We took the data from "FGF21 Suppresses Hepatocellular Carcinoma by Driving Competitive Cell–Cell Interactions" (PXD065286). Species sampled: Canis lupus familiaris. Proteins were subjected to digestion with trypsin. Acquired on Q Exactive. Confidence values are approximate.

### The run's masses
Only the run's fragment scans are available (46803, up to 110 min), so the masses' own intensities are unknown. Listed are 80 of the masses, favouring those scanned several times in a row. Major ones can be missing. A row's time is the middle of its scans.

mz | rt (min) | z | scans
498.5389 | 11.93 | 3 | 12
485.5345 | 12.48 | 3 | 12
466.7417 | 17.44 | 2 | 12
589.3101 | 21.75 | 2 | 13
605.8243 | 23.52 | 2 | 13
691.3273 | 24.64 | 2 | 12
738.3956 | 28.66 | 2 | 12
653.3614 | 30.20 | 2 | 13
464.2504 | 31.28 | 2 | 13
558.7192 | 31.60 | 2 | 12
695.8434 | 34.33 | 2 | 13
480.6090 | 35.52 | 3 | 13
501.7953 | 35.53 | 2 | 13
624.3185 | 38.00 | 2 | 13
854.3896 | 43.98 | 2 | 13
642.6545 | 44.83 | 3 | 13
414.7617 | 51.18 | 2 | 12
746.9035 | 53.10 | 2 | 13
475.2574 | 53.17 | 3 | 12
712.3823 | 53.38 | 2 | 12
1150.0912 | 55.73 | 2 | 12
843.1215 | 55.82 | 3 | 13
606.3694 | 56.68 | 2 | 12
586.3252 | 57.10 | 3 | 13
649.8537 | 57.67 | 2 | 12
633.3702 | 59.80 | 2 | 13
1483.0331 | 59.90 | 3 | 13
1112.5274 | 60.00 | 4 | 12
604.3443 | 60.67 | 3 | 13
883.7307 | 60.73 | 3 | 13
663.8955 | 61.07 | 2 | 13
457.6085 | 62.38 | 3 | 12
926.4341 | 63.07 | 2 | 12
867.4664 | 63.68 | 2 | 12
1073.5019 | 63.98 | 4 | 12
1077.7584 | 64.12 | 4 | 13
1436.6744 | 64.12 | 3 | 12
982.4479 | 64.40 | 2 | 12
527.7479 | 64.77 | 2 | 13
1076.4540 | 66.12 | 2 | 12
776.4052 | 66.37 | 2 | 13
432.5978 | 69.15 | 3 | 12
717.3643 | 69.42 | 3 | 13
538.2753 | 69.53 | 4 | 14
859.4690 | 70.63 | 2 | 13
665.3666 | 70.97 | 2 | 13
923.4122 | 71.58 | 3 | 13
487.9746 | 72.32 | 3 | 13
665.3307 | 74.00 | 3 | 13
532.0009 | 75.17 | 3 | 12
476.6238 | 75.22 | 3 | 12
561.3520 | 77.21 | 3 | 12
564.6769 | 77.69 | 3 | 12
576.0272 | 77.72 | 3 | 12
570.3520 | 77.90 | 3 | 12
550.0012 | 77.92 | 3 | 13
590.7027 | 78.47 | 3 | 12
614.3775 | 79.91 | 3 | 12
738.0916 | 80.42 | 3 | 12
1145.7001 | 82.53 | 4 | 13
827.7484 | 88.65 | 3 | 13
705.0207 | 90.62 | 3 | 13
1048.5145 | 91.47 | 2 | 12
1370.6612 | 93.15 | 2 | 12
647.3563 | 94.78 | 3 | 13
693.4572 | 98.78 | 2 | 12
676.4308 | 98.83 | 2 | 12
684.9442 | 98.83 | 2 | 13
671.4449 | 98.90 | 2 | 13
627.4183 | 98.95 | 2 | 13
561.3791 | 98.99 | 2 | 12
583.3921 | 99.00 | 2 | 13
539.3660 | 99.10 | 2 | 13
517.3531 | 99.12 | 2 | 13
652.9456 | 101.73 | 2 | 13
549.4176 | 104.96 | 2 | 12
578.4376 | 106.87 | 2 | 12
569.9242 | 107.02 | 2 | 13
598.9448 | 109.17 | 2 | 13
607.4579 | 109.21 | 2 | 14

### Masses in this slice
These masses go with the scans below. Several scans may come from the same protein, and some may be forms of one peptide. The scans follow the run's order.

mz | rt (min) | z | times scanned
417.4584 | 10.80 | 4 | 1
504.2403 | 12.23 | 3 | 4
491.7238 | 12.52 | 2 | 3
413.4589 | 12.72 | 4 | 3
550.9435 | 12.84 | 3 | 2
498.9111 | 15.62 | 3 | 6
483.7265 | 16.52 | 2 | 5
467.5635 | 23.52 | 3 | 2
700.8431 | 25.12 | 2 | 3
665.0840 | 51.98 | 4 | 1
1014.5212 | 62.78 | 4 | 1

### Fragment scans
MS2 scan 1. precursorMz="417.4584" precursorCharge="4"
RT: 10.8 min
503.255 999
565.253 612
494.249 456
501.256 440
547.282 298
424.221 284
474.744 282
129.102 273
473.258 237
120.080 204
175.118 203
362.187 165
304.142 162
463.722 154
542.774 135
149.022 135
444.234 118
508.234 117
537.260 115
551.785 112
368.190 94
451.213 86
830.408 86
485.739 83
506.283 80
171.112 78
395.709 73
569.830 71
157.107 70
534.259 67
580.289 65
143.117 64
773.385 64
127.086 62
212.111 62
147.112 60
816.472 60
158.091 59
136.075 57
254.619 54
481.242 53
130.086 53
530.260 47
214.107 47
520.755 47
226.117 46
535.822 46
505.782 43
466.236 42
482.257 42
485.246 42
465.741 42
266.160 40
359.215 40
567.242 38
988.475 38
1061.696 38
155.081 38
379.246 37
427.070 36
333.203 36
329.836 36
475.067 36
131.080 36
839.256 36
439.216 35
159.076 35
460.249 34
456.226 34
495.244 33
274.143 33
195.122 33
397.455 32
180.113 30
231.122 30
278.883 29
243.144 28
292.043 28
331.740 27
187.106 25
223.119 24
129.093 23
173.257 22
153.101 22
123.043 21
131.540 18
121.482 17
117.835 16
Proposed peptide: RM(ox)FGGPGTGSRPSSTR [firm, 99%]
Identified fragments:
175.12 → y1
547.28 → y5
274.14 → y5^2
395.71 → y7^2
424.22 → y8^2
474.74 → y9^2
503.26 → y10^2
551.79 → y11^2
368.19 → y11^3
580.29 → y12^2
304.14 → b2
451.21 → b3
508.23 → b4
254.62 → b4^2
565.25 → b5
157.11 → y1-H2O
158.09 → y1-NH3
773.39 → y7-NH3
830.41 → y8-NH3
465.74 → y9-H2O^2
466.24 → y9-NH3^2
988.48 → y10-NH3
494.25 → y10-H2O^2
542.77 → y11-H2O^2
444.23 → b4-CH4SO
501.26 → b5-CH4SO
537.26 → a5
127.09 → internal GP-CO
131.08 → internal GT-CO
155.08 → internal GP
159.08 → internal GT
120.08 → imm. F

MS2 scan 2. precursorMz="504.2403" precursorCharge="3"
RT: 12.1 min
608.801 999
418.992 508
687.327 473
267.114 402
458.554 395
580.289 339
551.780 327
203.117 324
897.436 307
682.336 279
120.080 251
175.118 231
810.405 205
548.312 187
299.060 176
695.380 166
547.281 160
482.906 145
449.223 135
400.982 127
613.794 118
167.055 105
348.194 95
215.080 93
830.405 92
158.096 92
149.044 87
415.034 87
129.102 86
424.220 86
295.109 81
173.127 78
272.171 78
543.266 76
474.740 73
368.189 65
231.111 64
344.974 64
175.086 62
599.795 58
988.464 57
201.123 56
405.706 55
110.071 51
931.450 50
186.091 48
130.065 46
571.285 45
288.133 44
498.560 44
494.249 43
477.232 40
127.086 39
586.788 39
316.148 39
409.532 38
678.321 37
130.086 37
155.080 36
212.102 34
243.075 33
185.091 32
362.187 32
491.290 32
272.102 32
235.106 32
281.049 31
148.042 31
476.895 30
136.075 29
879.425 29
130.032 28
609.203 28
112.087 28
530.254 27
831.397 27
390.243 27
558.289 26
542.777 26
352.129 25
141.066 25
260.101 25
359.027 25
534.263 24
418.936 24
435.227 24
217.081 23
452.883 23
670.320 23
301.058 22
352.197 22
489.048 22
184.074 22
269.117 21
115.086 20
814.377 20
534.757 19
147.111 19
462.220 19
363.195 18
Compared with scan 1, this peptide measures about 156.11 Da lighter. Shared peaks include that scan's y1, y5, y8^2, y9^2, y11^2 and y12^2. Shifted by that mass: that scan's b3 to 295.11 (b2 here), b4 to 352.13 (b3 here).
Proposed peptide: M(ox)FGGPGTGSRPSSTR [firm, 99%]
Identified fragments:
175.12 → y1
363.20 → y3
547.28 → y5
352.20 → y6^2
424.22 → y8^2
474.74 → y9^2
551.78 → y11^2
580.29 → y12^2
608.80 → y13^2
682.34 → y14^2
295.11 → b2
352.13 → b3
530.25 → y5-NH3
830.41 → y8-NH3
931.45 → y9-NH3
988.46 → y10-NH3
494.25 → y10-H2O^2
542.78 → y11-H2O^2
543.27 → y11-NH3^2
571.29 → y12-H2O^2
599.80 → y13-H2O^2
231.11 → b2-CH4SO
288.13 → b3-CH4SO
267.11 → a2
482.91 → p-CH4SO^3
498.56 → p-NH3^3
127.09 → internal GP-CO
155.08 → internal GP
185.09 → internal PS
212.10 → internal GGP
112.09 → imm. R-NH3
120.08 → imm. F

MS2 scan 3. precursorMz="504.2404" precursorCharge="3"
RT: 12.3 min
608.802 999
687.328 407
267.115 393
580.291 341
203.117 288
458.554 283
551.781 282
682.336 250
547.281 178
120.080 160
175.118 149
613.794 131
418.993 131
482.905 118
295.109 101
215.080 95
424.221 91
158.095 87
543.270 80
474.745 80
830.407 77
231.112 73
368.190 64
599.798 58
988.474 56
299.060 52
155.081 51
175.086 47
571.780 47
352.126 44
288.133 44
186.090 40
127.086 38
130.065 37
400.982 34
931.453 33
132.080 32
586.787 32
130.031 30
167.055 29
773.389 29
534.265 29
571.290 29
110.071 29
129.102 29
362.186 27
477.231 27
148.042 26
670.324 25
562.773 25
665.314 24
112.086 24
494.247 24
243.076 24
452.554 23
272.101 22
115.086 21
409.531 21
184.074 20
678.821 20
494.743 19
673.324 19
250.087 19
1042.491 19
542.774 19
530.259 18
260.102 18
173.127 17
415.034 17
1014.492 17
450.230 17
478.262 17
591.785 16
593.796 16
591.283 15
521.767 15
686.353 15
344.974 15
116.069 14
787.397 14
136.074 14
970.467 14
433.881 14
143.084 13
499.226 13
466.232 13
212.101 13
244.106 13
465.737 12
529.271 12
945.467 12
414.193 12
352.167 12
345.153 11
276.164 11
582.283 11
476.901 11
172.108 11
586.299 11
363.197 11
Same precursor as scan 2 and at about the same time. Shared peaks include that scan's y3, y5, y8^2, y9^2, y11^2, y12^2, y13^2 and y14^2.
Proposed peptide: M(ox)FGGPGTGSRPSSTR [firm, 99%]
Identified fragments:
175.12 → y1
276.16 → y2
363.20 → y3
450.23 → y4
547.28 → y5
424.22 → y8^2
474.75 → y9^2
551.78 → y11^2
580.29 → y12^2
608.80 → y13^2
682.34 → y14^2
295.11 → b2
529.27 → y5-H2O
530.26 → y5-NH3
686.35 → y6-NH3
773.39 → y7-NH3
830.41 → y8-NH3
931.45 → y9-NH3
465.74 → y9-H2O^2
466.23 → y9-NH3^2
988.47 → y10-NH3
494.25 → y10-H2O^2
494.74 → y10-NH3^2
542.77 → y11-H2O^2
543.27 → y11-NH3^2
571.29 → y12-H2O^2
571.78 → y12-NH3^2
599.80 → y13-H2O^2
673.32 → y14-H2O^2
231.11 → b2-CH4SO
288.13 → b3-CH4SO
345.15 → b4-CH4SO
499.23 → b6-CH4SO
267.12 → a2
482.91 → p-CH4SO^3
127.09 → internal GP-CO
155.08 → internal GP
212.10 → internal GGP
112.09 → imm. R-NH3
120.08 → imm. F

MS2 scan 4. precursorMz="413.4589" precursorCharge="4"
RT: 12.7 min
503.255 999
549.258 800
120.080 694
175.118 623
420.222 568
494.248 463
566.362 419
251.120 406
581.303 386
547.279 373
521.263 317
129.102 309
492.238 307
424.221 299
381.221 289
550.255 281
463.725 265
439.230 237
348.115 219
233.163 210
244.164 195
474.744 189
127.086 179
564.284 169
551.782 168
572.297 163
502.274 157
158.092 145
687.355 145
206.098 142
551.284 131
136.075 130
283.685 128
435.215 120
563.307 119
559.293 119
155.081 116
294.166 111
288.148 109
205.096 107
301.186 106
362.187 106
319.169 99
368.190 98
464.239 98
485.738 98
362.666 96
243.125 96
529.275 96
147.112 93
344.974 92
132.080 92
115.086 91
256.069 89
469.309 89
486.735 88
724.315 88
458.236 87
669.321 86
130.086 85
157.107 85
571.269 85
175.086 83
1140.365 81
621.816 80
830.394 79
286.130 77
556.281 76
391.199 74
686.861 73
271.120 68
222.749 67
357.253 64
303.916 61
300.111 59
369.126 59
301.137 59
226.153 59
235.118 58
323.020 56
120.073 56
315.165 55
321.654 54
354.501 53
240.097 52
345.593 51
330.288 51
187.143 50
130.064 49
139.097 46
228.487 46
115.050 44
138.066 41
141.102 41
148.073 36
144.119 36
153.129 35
Compared with scan 1, this peptide measures about 16.00 Da lighter. Shared peaks include that scan's y1, y5, y8^2, y9^2, y10^2, y11^2 and y11^3. Shifted by that mass: scan 1's b2 to 288.15, b3 to 435.22, b4 to 492.24, b5 to 549.26.
Proposed peptide: RMFGGPGTGSRPSSTR [firm, 99%]
Identified fragments:
175.12 → y1
547.28 → y5
424.22 → y8^2
474.74 → y9^2
503.26 → y10^2
551.78 → y11^2
368.19 → y11^3
288.15 → b2
435.22 → b3
492.24 → b4
549.26 → b5
157.11 → y1-H2O
158.09 → y1-NH3
529.28 → y5-H2O
494.25 → y10-H2O^2
271.12 → b2-NH3
464.24 → a4
521.26 → a5
556.28 → internal PGTGSR
120.08 → imm. F

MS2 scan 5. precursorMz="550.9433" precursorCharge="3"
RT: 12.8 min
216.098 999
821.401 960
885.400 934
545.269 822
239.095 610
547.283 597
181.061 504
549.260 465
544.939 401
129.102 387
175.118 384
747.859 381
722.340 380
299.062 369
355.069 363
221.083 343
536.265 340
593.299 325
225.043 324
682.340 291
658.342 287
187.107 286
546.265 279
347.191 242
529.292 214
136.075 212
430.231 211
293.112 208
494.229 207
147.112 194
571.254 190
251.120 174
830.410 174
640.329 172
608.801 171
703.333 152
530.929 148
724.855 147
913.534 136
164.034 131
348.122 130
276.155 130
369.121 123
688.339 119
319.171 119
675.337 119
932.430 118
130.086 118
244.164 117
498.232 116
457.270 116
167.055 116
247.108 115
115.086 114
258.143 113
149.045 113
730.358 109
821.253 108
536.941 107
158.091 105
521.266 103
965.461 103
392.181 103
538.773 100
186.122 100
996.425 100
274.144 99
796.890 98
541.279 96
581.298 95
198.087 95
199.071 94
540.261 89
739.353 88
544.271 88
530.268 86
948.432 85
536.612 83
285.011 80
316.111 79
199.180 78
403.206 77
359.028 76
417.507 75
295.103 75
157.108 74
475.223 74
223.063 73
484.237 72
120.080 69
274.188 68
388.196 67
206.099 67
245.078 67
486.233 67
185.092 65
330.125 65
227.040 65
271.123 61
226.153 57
The same neutral mass as scan 4, in a different charge state and at about the same time. The peaks in common include that scan's b5, y1 and y5.
Proposed peptide: RMFGGPGTGSRPSSTR [firm, 99%]
Identified fragments:
175.12 → y1
547.28 → y5
274.14 → y5^2
608.80 → y13^2
682.34 → y14^2
747.86 → y15^2
549.26 → b5
703.33 → b7
948.43 → b10
688.34 → b14^2
157.11 → y1-H2O
158.09 → y1-NH3
830.41 → y8-NH3
739.35 → y15-NH3^2
271.12 → b2-NH3
521.27 → a5
675.34 → a7
544.94 → p-H2O^3
545.27 → p-NH3^3
198.09 → internal GTG-H2O
216.10 → internal GTG
120.08 → imm. F

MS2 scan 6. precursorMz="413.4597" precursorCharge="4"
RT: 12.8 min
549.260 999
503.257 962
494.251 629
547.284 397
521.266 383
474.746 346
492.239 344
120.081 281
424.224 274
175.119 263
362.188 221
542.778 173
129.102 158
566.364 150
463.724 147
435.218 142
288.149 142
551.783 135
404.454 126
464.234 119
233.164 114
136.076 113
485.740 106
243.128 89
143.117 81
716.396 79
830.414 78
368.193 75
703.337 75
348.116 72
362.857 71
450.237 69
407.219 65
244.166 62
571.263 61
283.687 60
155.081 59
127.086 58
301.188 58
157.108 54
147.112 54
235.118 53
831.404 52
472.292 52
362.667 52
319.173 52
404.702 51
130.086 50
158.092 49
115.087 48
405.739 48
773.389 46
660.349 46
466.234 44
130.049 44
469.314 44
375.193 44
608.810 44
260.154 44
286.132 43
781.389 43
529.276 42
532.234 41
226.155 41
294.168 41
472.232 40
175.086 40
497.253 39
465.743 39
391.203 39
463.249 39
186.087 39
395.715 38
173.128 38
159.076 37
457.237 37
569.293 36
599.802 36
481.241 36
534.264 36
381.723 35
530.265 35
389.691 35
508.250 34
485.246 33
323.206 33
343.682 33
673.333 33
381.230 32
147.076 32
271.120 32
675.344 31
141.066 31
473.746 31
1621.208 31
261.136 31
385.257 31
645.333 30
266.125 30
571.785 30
Same neutral mass as scan 5, in a different charge state and at about the same time. Recurring here: that scan's b5, b7, y1, y5 and y13^2.
Proposed peptide: RMFGGPGTGSRPSSTR [firm, 99%]
Identified fragments:
175.12 → y1
450.24 → y4
547.28 → y5
395.72 → y7^2
424.22 → y8^2
474.75 → y9^2
503.26 → y10^2
551.78 → y11^2
368.19 → y11^3
608.81 → y13^2
288.15 → b2
435.22 → b3
492.24 → b4
549.26 → b5
703.34 → b7
157.11 → y1-H2O
158.09 → y1-NH3
529.28 → y5-H2O
530.27 → y5-NH3
343.68 → y6-NH3^2
773.39 → y7-NH3
830.41 → y8-NH3
465.74 → y9-H2O^2
466.23 → y9-NH3^2
494.25 → y10-H2O^2
542.78 → y11-H2O^2
571.79 → y12-NH3^2
599.80 → y13-H2O^2
673.33 → y14-H2O^2
271.12 → b2-NH3
532.23 → b5-NH3
266.13 → b5-H2O^2
260.15 → a2
407.22 → a3
521.27 → a5
675.34 → a7
127.09 → internal GP-CO
141.07 → internal GT-H2O
155.08 → internal GP
159.08 → internal GT
120.08 → imm. F

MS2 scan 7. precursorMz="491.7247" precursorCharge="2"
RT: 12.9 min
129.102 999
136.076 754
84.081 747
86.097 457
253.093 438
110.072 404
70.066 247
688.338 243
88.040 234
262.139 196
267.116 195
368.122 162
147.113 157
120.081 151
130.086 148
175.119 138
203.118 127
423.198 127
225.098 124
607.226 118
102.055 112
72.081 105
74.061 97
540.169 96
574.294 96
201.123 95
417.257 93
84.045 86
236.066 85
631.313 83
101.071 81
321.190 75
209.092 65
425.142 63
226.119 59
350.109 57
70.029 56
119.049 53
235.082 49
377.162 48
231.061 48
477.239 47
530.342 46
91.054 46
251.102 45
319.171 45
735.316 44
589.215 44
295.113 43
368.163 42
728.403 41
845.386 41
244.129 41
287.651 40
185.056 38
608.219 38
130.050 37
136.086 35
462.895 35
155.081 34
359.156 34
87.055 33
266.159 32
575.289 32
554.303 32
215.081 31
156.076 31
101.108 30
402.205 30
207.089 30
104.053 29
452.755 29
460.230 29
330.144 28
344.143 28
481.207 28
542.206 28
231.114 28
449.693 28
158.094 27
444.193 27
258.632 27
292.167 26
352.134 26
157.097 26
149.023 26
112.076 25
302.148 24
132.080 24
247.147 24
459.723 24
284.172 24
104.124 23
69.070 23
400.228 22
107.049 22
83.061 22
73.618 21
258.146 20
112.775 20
Against scan 2, this peptide measures about 528.26 Da lighter. The peaks in common include scan 2's b2, b3 and y1. Shifted by that mass, divided by the ion's charge: scan 2's y11^2 to 287.65 (y6^2 here).
Proposed peptide: M(ox)FGGPGTGSR [fair, 75%]
Identified fragments:
175.12 → y1
319.17 → y3
477.24 → y5
574.29 → y6
287.65 → y6^2
631.31 → y7
688.34 → y8
295.11 → b2
352.13 → b3
158.09 → y1-NH3
302.15 → y3-NH3
402.21 → y4-H2O
231.11 → b2-CH4SO
267.12 → a2
459.72 → p-CH4SO^2
70.07 → imm. P
74.06 → imm. T
104.05 → imm. M
120.08 → imm. F

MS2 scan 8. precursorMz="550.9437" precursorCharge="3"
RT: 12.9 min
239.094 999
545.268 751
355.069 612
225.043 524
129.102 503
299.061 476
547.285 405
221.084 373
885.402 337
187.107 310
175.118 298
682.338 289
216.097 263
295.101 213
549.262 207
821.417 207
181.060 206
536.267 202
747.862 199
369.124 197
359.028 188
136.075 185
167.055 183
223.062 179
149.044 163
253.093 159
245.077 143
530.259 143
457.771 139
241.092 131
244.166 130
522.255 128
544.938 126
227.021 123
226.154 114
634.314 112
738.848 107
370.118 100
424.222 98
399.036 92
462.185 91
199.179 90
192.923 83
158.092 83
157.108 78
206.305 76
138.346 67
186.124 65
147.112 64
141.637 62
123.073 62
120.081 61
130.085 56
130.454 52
Same neutral mass as scan 6, in a different charge state and at about the same time. The peaks in common include that scan's b5, y1, y5 and y8^2.
Proposed peptide: RMFGGPGTGSRPSSTR [good, 90%]
Identified fragments:
175.12 → y1
547.29 → y5
424.22 → y8^2
682.34 → y14^2
747.86 → y15^2
549.26 → b5
738.85 → b15^2
157.11 → y1-H2O
158.09 → y1-NH3
530.26 → y5-NH3
544.94 → p-H2O^3
545.27 → p-NH3^3
216.10 → internal GTG
120.08 → imm. F

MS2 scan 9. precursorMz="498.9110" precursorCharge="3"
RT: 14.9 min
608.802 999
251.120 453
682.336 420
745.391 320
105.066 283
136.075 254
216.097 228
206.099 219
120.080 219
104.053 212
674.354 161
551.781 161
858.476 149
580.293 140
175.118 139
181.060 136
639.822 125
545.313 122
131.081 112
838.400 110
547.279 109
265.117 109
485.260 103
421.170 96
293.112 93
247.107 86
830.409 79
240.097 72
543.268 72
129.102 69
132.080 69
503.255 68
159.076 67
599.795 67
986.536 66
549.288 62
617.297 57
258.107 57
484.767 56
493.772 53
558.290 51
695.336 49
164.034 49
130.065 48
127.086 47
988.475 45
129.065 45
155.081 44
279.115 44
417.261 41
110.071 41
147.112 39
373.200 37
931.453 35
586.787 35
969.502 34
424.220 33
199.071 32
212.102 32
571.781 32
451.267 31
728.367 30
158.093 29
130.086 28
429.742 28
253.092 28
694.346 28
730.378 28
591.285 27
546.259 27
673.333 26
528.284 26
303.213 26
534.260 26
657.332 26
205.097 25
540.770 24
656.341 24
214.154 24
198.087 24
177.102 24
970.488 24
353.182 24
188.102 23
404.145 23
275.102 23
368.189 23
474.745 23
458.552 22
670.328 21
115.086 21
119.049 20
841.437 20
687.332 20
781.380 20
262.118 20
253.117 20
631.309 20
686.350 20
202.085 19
Compared with scan 2, the neutral mass is about 15.99 Da lighter. Recurring here: that scan's y1, y5, y8^2, y9^2, y11^2, y12^2, y13^2 and y14^2. Moved by the same mass: scan 2's b2 to 279.12.
Proposed peptide: MFGGPGTGSRPSSTR [firm, 99%]
Identified fragments:
175.12 → y1
547.28 → y5
424.22 → y8^2
474.75 → y9^2
503.26 → y10^2
551.78 → y11^2
580.29 → y12^2
608.80 → y13^2
682.34 → y14^2
279.12 → b2
158.09 → y1-NH3
686.35 → y6-NH3
830.41 → y8-NH3
931.45 → y9-NH3
988.48 → y10-NH3
543.27 → y11-NH3^2
571.78 → y12-NH3^2
599.80 → y13-H2O^2
673.33 → y14-H2O^2
251.12 → a2
127.09 → internal GP-CO
131.08 → internal GT-CO
155.08 → internal GP
159.08 → internal GT
177.10 → internal FG-CO
205.10 → internal FG
212.10 → internal GGP
262.12 → internal FGG
104.05 → imm. M
120.08 → imm. F
Apparently also in the isolation window: SQYEQLAEQNRK, charge 3, m/z 498.58; its peaks: y1 147.11, b2 216.10, y2 303.21, y4 545.31, y5 674.35, y6 745.39, y7 858.48, y8 986.54

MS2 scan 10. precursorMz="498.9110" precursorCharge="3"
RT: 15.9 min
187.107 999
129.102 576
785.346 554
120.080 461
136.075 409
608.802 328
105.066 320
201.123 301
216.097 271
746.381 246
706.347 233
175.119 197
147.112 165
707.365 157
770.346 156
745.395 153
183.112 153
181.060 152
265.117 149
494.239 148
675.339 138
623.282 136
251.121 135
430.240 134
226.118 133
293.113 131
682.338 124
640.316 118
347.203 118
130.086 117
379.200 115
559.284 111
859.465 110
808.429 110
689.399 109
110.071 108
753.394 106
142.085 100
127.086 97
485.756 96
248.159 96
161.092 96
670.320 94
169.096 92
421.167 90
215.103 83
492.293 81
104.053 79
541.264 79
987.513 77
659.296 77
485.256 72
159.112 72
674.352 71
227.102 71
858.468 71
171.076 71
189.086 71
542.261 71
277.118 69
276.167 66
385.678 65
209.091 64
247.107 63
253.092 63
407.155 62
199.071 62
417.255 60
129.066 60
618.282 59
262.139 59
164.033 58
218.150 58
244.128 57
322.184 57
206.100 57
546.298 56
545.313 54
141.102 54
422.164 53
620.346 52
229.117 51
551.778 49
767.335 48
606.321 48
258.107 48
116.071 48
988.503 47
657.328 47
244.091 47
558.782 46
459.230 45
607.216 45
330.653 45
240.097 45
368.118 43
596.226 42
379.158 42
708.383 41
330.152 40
Same precursor as scan 9. Recurring here: scan 9's y1, y11^2, y13^2 and y14^2.
Proposed peptide: MFGGPGTGSRPSSTR [good, 90%]
Identified fragments:
175.12 → y1
276.17 → y2
551.78 → y11^2
608.80 → y13^2
682.34 → y14^2
251.12 → a2
104.05 → imm. M
120.08 → imm. F
Apparently also in the isolation window: SQYEQLAEQNRK, charge 3, m/z 498.58; its peaks: y1 147.11, b2 216.10, b3 379.16, y3 417.26, y4 545.31, y5 674.35, y6 745.40

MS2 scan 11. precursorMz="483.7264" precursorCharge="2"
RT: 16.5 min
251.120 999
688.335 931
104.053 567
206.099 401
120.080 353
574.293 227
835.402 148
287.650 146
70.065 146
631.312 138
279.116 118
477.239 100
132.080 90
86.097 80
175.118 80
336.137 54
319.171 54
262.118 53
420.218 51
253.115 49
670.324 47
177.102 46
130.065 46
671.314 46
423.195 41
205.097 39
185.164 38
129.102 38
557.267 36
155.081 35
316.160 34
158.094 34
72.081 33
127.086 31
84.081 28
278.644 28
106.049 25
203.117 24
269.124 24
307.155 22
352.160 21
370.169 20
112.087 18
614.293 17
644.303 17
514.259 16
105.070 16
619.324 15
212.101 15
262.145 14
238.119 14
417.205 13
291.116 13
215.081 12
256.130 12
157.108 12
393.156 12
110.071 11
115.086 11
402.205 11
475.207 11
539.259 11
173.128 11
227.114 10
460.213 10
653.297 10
Compared with scan 9, this peptide measures about 528.27 Da lighter. Recurring here: that scan's b2 and y1. Shifted by that mass, divided by the ion's charge: that scan's y11^2 to 287.65 (y6^2 here), y12^2 to 316.16 (y7^2 here).
Proposed peptide: MFGGPGTGSR [firm, 99%]
Identified fragments:
175.12 → y1
319.17 → y3
420.22 → y4
477.24 → y5
574.29 → y6
287.65 → y6^2
631.31 → y7
316.16 → y7^2
688.34 → y8
835.40 → y9
279.12 → b2
336.14 → b3
393.16 → b4
157.11 → y1-H2O
158.09 → y1-NH3
402.21 → y4-H2O
460.21 → y5-NH3
557.27 → y6-NH3
278.64 → y6-H2O^2
614.29 → y7-NH3
307.16 → y7-H2O^2
670.32 → y8-H2O
671.31 → y8-NH3
251.12 → a2
475.21 → p-NH3^2
127.09 → internal GP-CO
155.08 → internal GP
177.10 → internal FG-CO
205.10 → internal FG
212.10 → internal GGP
238.12 → internal PGT-H2O
256.13 → internal PGT
262.12 → internal FGG
269.12 → internal GGPG
70.07 → imm. P
104.05 → imm. M
112.09 → imm. R-NH3
120.08 → imm. F

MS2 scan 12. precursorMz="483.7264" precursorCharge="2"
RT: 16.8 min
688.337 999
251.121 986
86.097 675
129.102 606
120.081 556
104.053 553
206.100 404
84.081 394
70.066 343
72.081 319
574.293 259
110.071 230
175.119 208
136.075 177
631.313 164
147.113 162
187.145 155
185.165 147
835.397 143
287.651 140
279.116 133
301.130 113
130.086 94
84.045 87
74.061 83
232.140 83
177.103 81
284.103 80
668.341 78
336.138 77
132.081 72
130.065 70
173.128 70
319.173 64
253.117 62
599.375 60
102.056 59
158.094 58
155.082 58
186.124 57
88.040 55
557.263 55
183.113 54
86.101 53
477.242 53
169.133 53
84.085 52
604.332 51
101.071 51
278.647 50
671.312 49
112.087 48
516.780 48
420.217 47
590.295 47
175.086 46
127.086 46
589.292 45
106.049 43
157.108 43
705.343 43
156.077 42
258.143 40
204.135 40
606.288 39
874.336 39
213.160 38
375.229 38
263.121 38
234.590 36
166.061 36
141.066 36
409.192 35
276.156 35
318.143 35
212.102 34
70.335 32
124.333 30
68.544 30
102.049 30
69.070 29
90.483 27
The same precursor as scan 11 and at about the same time. Recurring here: that scan's y3, y4, y5, y6, y6^2, y7, y8 and y9.
Proposed peptide: MFGGPGTGSR [firm, 99%]
Identified fragments:
175.12 → y1
319.17 → y3
420.22 → y4
477.24 → y5
574.29 → y6
287.65 → y6^2
631.31 → y7
688.34 → y8
835.40 → y9
279.12 → b2
336.14 → b3
157.11 → y1-H2O
158.09 → y1-NH3
557.26 → y6-NH3
278.65 → y6-H2O^2
671.31 → y8-NH3
251.12 → a2
127.09 → internal GP-CO
155.08 → internal GP
212.10 → internal GGP
70.07 → imm. P
74.06 → imm. T
104.05 → imm. M
112.09 → imm. R-NH3
120.08 → imm. F

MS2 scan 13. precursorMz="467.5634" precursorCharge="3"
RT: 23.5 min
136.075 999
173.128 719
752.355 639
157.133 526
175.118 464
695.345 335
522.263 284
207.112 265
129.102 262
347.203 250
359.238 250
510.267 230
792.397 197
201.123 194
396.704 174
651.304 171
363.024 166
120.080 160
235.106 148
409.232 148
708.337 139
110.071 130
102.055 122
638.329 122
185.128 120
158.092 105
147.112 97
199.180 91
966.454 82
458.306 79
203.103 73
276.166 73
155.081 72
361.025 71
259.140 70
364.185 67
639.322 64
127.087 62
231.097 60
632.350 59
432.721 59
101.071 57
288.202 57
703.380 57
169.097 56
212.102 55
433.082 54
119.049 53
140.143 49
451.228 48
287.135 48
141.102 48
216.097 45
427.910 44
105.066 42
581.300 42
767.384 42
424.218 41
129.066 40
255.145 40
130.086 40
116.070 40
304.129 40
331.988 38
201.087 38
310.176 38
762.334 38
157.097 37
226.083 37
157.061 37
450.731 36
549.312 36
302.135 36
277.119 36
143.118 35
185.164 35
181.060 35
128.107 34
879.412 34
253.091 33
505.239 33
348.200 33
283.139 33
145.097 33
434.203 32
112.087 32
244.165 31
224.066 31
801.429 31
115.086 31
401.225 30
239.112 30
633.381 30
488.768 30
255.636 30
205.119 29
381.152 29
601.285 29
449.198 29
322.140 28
Proposed peptide: SLYASSPGGAYATR [firm, 99%]
Identified fragments:
175.12 → y1
276.17 → y2
347.20 → y3
510.27 → y4
255.64 → y4^2
581.30 → y5
638.33 → y6
695.35 → y7
792.40 → y8
396.70 → y8^2
966.45 → y10
201.12 → b2
364.19 → b3
158.09 → y1-NH3
259.14 → y2-NH3
173.13 → a2
101.07 → internal GA-CO
127.09 → internal PG-CO
129.07 → internal GA
155.08 → internal PG
207.11 → internal YA-CO
212.10 → internal PGG
235.11 → internal YA
283.14 → internal PGGA
304.13 → internal YAS-H2O
322.14 → internal YAS
112.09 → imm. R-NH3
136.08 → imm. Y

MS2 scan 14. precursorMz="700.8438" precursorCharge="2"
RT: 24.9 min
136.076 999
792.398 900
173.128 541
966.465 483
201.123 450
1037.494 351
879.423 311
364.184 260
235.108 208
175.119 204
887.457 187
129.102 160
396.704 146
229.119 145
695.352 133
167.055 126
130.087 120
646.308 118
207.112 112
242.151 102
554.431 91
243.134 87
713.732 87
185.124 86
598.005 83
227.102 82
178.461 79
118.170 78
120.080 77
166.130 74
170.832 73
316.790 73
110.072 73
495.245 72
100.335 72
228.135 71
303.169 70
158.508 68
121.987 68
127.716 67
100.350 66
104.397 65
Same neutral mass as scan 13, at another charge. Shared peaks include that scan's b2, b3, y1, y7, y8, y8^2 and y10.
Proposed peptide: SLYASSPGGAYATR [firm, 99%]
Identified fragments:
175.12 → y1
695.35 → y7
792.40 → y8
396.70 → y8^2
879.42 → y9
966.47 → y10
1037.49 → y11
201.12 → b2
364.18 → b3
173.13 → a2
207.11 → internal YA-CO
235.11 → internal YA
136.08 → imm. Y

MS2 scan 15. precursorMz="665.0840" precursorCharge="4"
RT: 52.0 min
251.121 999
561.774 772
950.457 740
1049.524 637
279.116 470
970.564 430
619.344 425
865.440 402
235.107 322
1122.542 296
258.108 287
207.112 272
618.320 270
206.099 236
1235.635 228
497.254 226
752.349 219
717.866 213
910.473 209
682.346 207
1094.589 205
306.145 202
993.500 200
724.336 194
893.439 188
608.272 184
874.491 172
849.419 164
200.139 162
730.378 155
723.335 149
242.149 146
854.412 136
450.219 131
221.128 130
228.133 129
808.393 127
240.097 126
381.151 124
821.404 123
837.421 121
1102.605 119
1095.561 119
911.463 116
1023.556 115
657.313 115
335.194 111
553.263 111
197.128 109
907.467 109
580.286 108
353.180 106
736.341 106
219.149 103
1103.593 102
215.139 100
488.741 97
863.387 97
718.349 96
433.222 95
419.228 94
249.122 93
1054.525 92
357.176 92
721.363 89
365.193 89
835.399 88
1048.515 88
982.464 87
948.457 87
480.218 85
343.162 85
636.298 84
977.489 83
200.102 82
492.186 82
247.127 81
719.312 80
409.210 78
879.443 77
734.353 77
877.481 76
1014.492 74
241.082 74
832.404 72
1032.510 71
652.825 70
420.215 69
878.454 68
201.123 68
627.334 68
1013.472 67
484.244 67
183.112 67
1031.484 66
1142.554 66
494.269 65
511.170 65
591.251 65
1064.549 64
Proposed peptide: KLHDEEIQELQAQIQDQHVQID [firm, 99%]
Identified fragments:
247.13 → y2
854.41 → y7
982.46 → y8
1095.56 → y9
494.27 → b4
752.35 → b6
865.44 → b7
433.22 → b7^2
993.50 → b8
497.25 → b8^2
1122.54 → b9
561.77 → b9^2
1235.64 → b10
618.32 → b10^2
682.35 → b11^2
717.87 → b12^2
357.18 → y3-H2O
721.36 → y6-H2O
734.35 → b6-H2O
488.74 → b8-NH3^2
553.26 → b9-NH3^2
365.19 → internal QHV
381.15 → internal DQH
480.22 → internal DQHV

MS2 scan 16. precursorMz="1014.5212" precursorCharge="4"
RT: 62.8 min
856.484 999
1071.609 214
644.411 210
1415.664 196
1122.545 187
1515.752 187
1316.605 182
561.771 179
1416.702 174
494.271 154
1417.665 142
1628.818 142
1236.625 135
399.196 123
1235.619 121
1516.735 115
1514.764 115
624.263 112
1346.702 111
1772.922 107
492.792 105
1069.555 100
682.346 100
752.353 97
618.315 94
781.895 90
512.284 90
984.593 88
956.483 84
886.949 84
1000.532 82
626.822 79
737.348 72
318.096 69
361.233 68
Against scan 15, the neutral mass is about 1397.75 Da heavier. Recurring here: scan 15's b4, b6, b9, b9^2, b10, b10^2 and b11^2.
Proposed peptide: KLHDEEIQELQAQIQDQHVQIDMDVSKPDLTAALR [good, 90%]
Identified fragments:
644.41 → y6
856.48 → y8
984.59 → y9
492.79 → y9^2
1071.61 → y10
1772.92 → y16
886.95 → y16^2
1346.70 → y24^2
494.27 → b4
752.35 → b6
1122.55 → b9
561.77 → b9^2
1235.62 → b10
618.32 → b10^2
682.35 → b11^2
781.90 → b13^2
1514.76 → y14-NH3
361.23 → b3-H2O
1416.70 → b12-H2O
1236.63 → b10 13C

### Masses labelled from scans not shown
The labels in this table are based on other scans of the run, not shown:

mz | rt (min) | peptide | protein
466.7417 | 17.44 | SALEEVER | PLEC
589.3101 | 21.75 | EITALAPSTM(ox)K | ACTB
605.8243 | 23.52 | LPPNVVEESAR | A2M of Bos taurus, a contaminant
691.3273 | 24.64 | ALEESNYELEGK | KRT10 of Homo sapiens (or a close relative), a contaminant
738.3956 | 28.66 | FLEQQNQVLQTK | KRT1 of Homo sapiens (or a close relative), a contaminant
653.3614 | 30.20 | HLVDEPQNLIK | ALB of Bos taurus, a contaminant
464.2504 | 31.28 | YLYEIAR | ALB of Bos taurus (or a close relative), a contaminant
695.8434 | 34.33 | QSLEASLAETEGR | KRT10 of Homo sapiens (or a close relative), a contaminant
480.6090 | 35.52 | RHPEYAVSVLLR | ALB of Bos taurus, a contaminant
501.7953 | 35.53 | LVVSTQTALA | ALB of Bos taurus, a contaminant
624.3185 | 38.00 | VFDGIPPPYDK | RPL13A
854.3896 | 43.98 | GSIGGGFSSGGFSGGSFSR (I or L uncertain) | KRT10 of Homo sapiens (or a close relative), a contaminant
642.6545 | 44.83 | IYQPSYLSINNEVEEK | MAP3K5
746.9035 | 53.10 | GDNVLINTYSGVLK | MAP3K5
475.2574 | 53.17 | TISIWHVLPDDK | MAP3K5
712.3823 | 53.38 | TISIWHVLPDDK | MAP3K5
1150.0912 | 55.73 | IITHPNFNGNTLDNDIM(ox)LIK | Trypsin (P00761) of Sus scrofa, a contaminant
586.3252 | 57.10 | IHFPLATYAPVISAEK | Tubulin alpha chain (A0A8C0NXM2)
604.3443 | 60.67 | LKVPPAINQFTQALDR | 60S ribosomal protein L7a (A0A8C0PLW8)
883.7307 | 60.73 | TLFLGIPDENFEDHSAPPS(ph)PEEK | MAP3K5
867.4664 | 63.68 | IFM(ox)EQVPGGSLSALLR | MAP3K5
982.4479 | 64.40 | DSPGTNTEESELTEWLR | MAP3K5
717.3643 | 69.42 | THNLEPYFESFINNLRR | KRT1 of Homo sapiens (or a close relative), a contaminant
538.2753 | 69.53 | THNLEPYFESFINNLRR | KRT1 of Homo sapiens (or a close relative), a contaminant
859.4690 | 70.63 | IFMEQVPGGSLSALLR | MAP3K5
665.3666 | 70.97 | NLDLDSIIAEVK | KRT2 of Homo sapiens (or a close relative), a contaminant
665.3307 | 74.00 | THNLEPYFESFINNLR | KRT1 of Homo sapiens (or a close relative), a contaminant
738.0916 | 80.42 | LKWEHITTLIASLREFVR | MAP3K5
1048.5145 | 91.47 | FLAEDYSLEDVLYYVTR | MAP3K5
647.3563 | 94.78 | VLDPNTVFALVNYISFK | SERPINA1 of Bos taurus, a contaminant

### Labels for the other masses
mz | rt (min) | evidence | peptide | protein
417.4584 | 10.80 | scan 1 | RM(ox)FGGPGTGSRPSSTR | VIM
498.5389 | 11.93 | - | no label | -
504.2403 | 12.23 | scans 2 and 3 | M(ox)FGGPGTGSRPSSTR | VIM
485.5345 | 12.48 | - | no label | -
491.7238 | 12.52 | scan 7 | M(ox)FGGPGTGSR (uncertain) | VIM, if the peptide is right
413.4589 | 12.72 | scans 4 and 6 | RMFGGPGTGSRPSSTR | VIM
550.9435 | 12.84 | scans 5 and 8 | RMFGGPGTGSRPSSTR | VIM
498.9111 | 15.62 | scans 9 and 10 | MFGGPGTGSRPSSTR | VIM
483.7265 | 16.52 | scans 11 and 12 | MFGGPGTGSR | VIM
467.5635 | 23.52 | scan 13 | SLYASSPGGAYATR | VIM
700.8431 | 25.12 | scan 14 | SLYASSPGGAYATR | VIM
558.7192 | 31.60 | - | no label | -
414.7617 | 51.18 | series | likely a PEG-type polymer or detergent, in a series with steps of C2H4O | -
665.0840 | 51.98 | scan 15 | KLHDEEIQELQAQIQDQHVQID | VIM
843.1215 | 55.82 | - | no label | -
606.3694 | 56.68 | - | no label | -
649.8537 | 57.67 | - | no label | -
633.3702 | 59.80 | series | likely a PEG-type polymer or detergent, in a series with steps of C2H4O | -
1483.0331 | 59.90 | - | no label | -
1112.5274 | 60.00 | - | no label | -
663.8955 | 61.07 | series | likely a PEG-type polymer or detergent, in a series with steps of C2H4O | -
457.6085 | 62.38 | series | likely a PEG-type polymer or detergent, in a series with steps of C2H4O | -
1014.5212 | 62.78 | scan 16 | KLHDEEIQELQAQIQDQHVQIDMDVSKPDLTAALR | VIM
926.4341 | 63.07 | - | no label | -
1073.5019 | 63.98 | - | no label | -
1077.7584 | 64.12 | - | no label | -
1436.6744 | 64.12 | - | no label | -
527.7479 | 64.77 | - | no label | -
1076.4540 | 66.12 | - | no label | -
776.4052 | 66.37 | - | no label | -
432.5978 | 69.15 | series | likely a PEG-type polymer or detergent, in a series with steps of C2H4O | -
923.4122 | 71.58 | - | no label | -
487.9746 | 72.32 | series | likely a PEG-type polymer or detergent, in a series with steps of C2H4O | -
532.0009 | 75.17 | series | likely a PEG-type polymer or detergent, in a series with steps of C2H4O | -
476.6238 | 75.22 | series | likely a PEG-type polymer or detergent, in a series with steps of C2H4O | -
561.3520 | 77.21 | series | likely a PEG-type polymer or detergent, in a series with steps of C2H4O | -
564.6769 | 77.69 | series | likely a PEG-type polymer or detergent, in a series with steps of C2H4O | -
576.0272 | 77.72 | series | likely a PEG-type polymer or detergent, in a series with steps of C2H4O | -
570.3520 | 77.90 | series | likely a PEG-type polymer or detergent, in a series with steps of C2H4O | -
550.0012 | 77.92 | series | likely a PEG-type polymer or detergent, in a series with steps of C2H4O | -
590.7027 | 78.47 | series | likely a PEG-type polymer or detergent, in a series with steps of C2H4O | -
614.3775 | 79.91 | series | likely a PEG-type polymer or detergent, in a series with steps of C2H4O | -
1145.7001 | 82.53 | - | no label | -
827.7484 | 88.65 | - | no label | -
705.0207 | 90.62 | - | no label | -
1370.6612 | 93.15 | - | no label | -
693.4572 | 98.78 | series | likely a PEG-type polymer or detergent, in a series with steps of C2H4O | -
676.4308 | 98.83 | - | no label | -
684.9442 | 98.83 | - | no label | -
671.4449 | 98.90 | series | likely a PEG-type polymer or detergent, in a series with steps of C2H4O | -
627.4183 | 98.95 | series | likely a PEG-type polymer or detergent, in a series with steps of C2H4O | -
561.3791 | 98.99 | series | likely a PEG-type polymer or detergent, in a series with steps of C2H4O | -
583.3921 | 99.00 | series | likely a PEG-type polymer or detergent, in a series with steps of C2H4O | -
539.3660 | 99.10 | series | likely a PEG-type polymer or detergent, in a series with steps of C2H4O | -
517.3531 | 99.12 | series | likely a PEG-type polymer or detergent, in a series with steps of C2H4O | -
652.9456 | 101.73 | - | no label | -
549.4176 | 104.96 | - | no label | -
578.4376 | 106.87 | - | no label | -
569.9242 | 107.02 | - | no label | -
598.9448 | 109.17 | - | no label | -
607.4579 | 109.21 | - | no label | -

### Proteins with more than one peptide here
- Scans 1, 2, 3, 4, 5, 6, 8, 9, 10, 11, 12, 13, 14, 15 and 16: 6 peptides of Vimentin (VIM, A0A8C0N8E3). These scans cover residues 13-28, 51-64 and 236-270 of its 466 residues. Scan 7 may belong here too.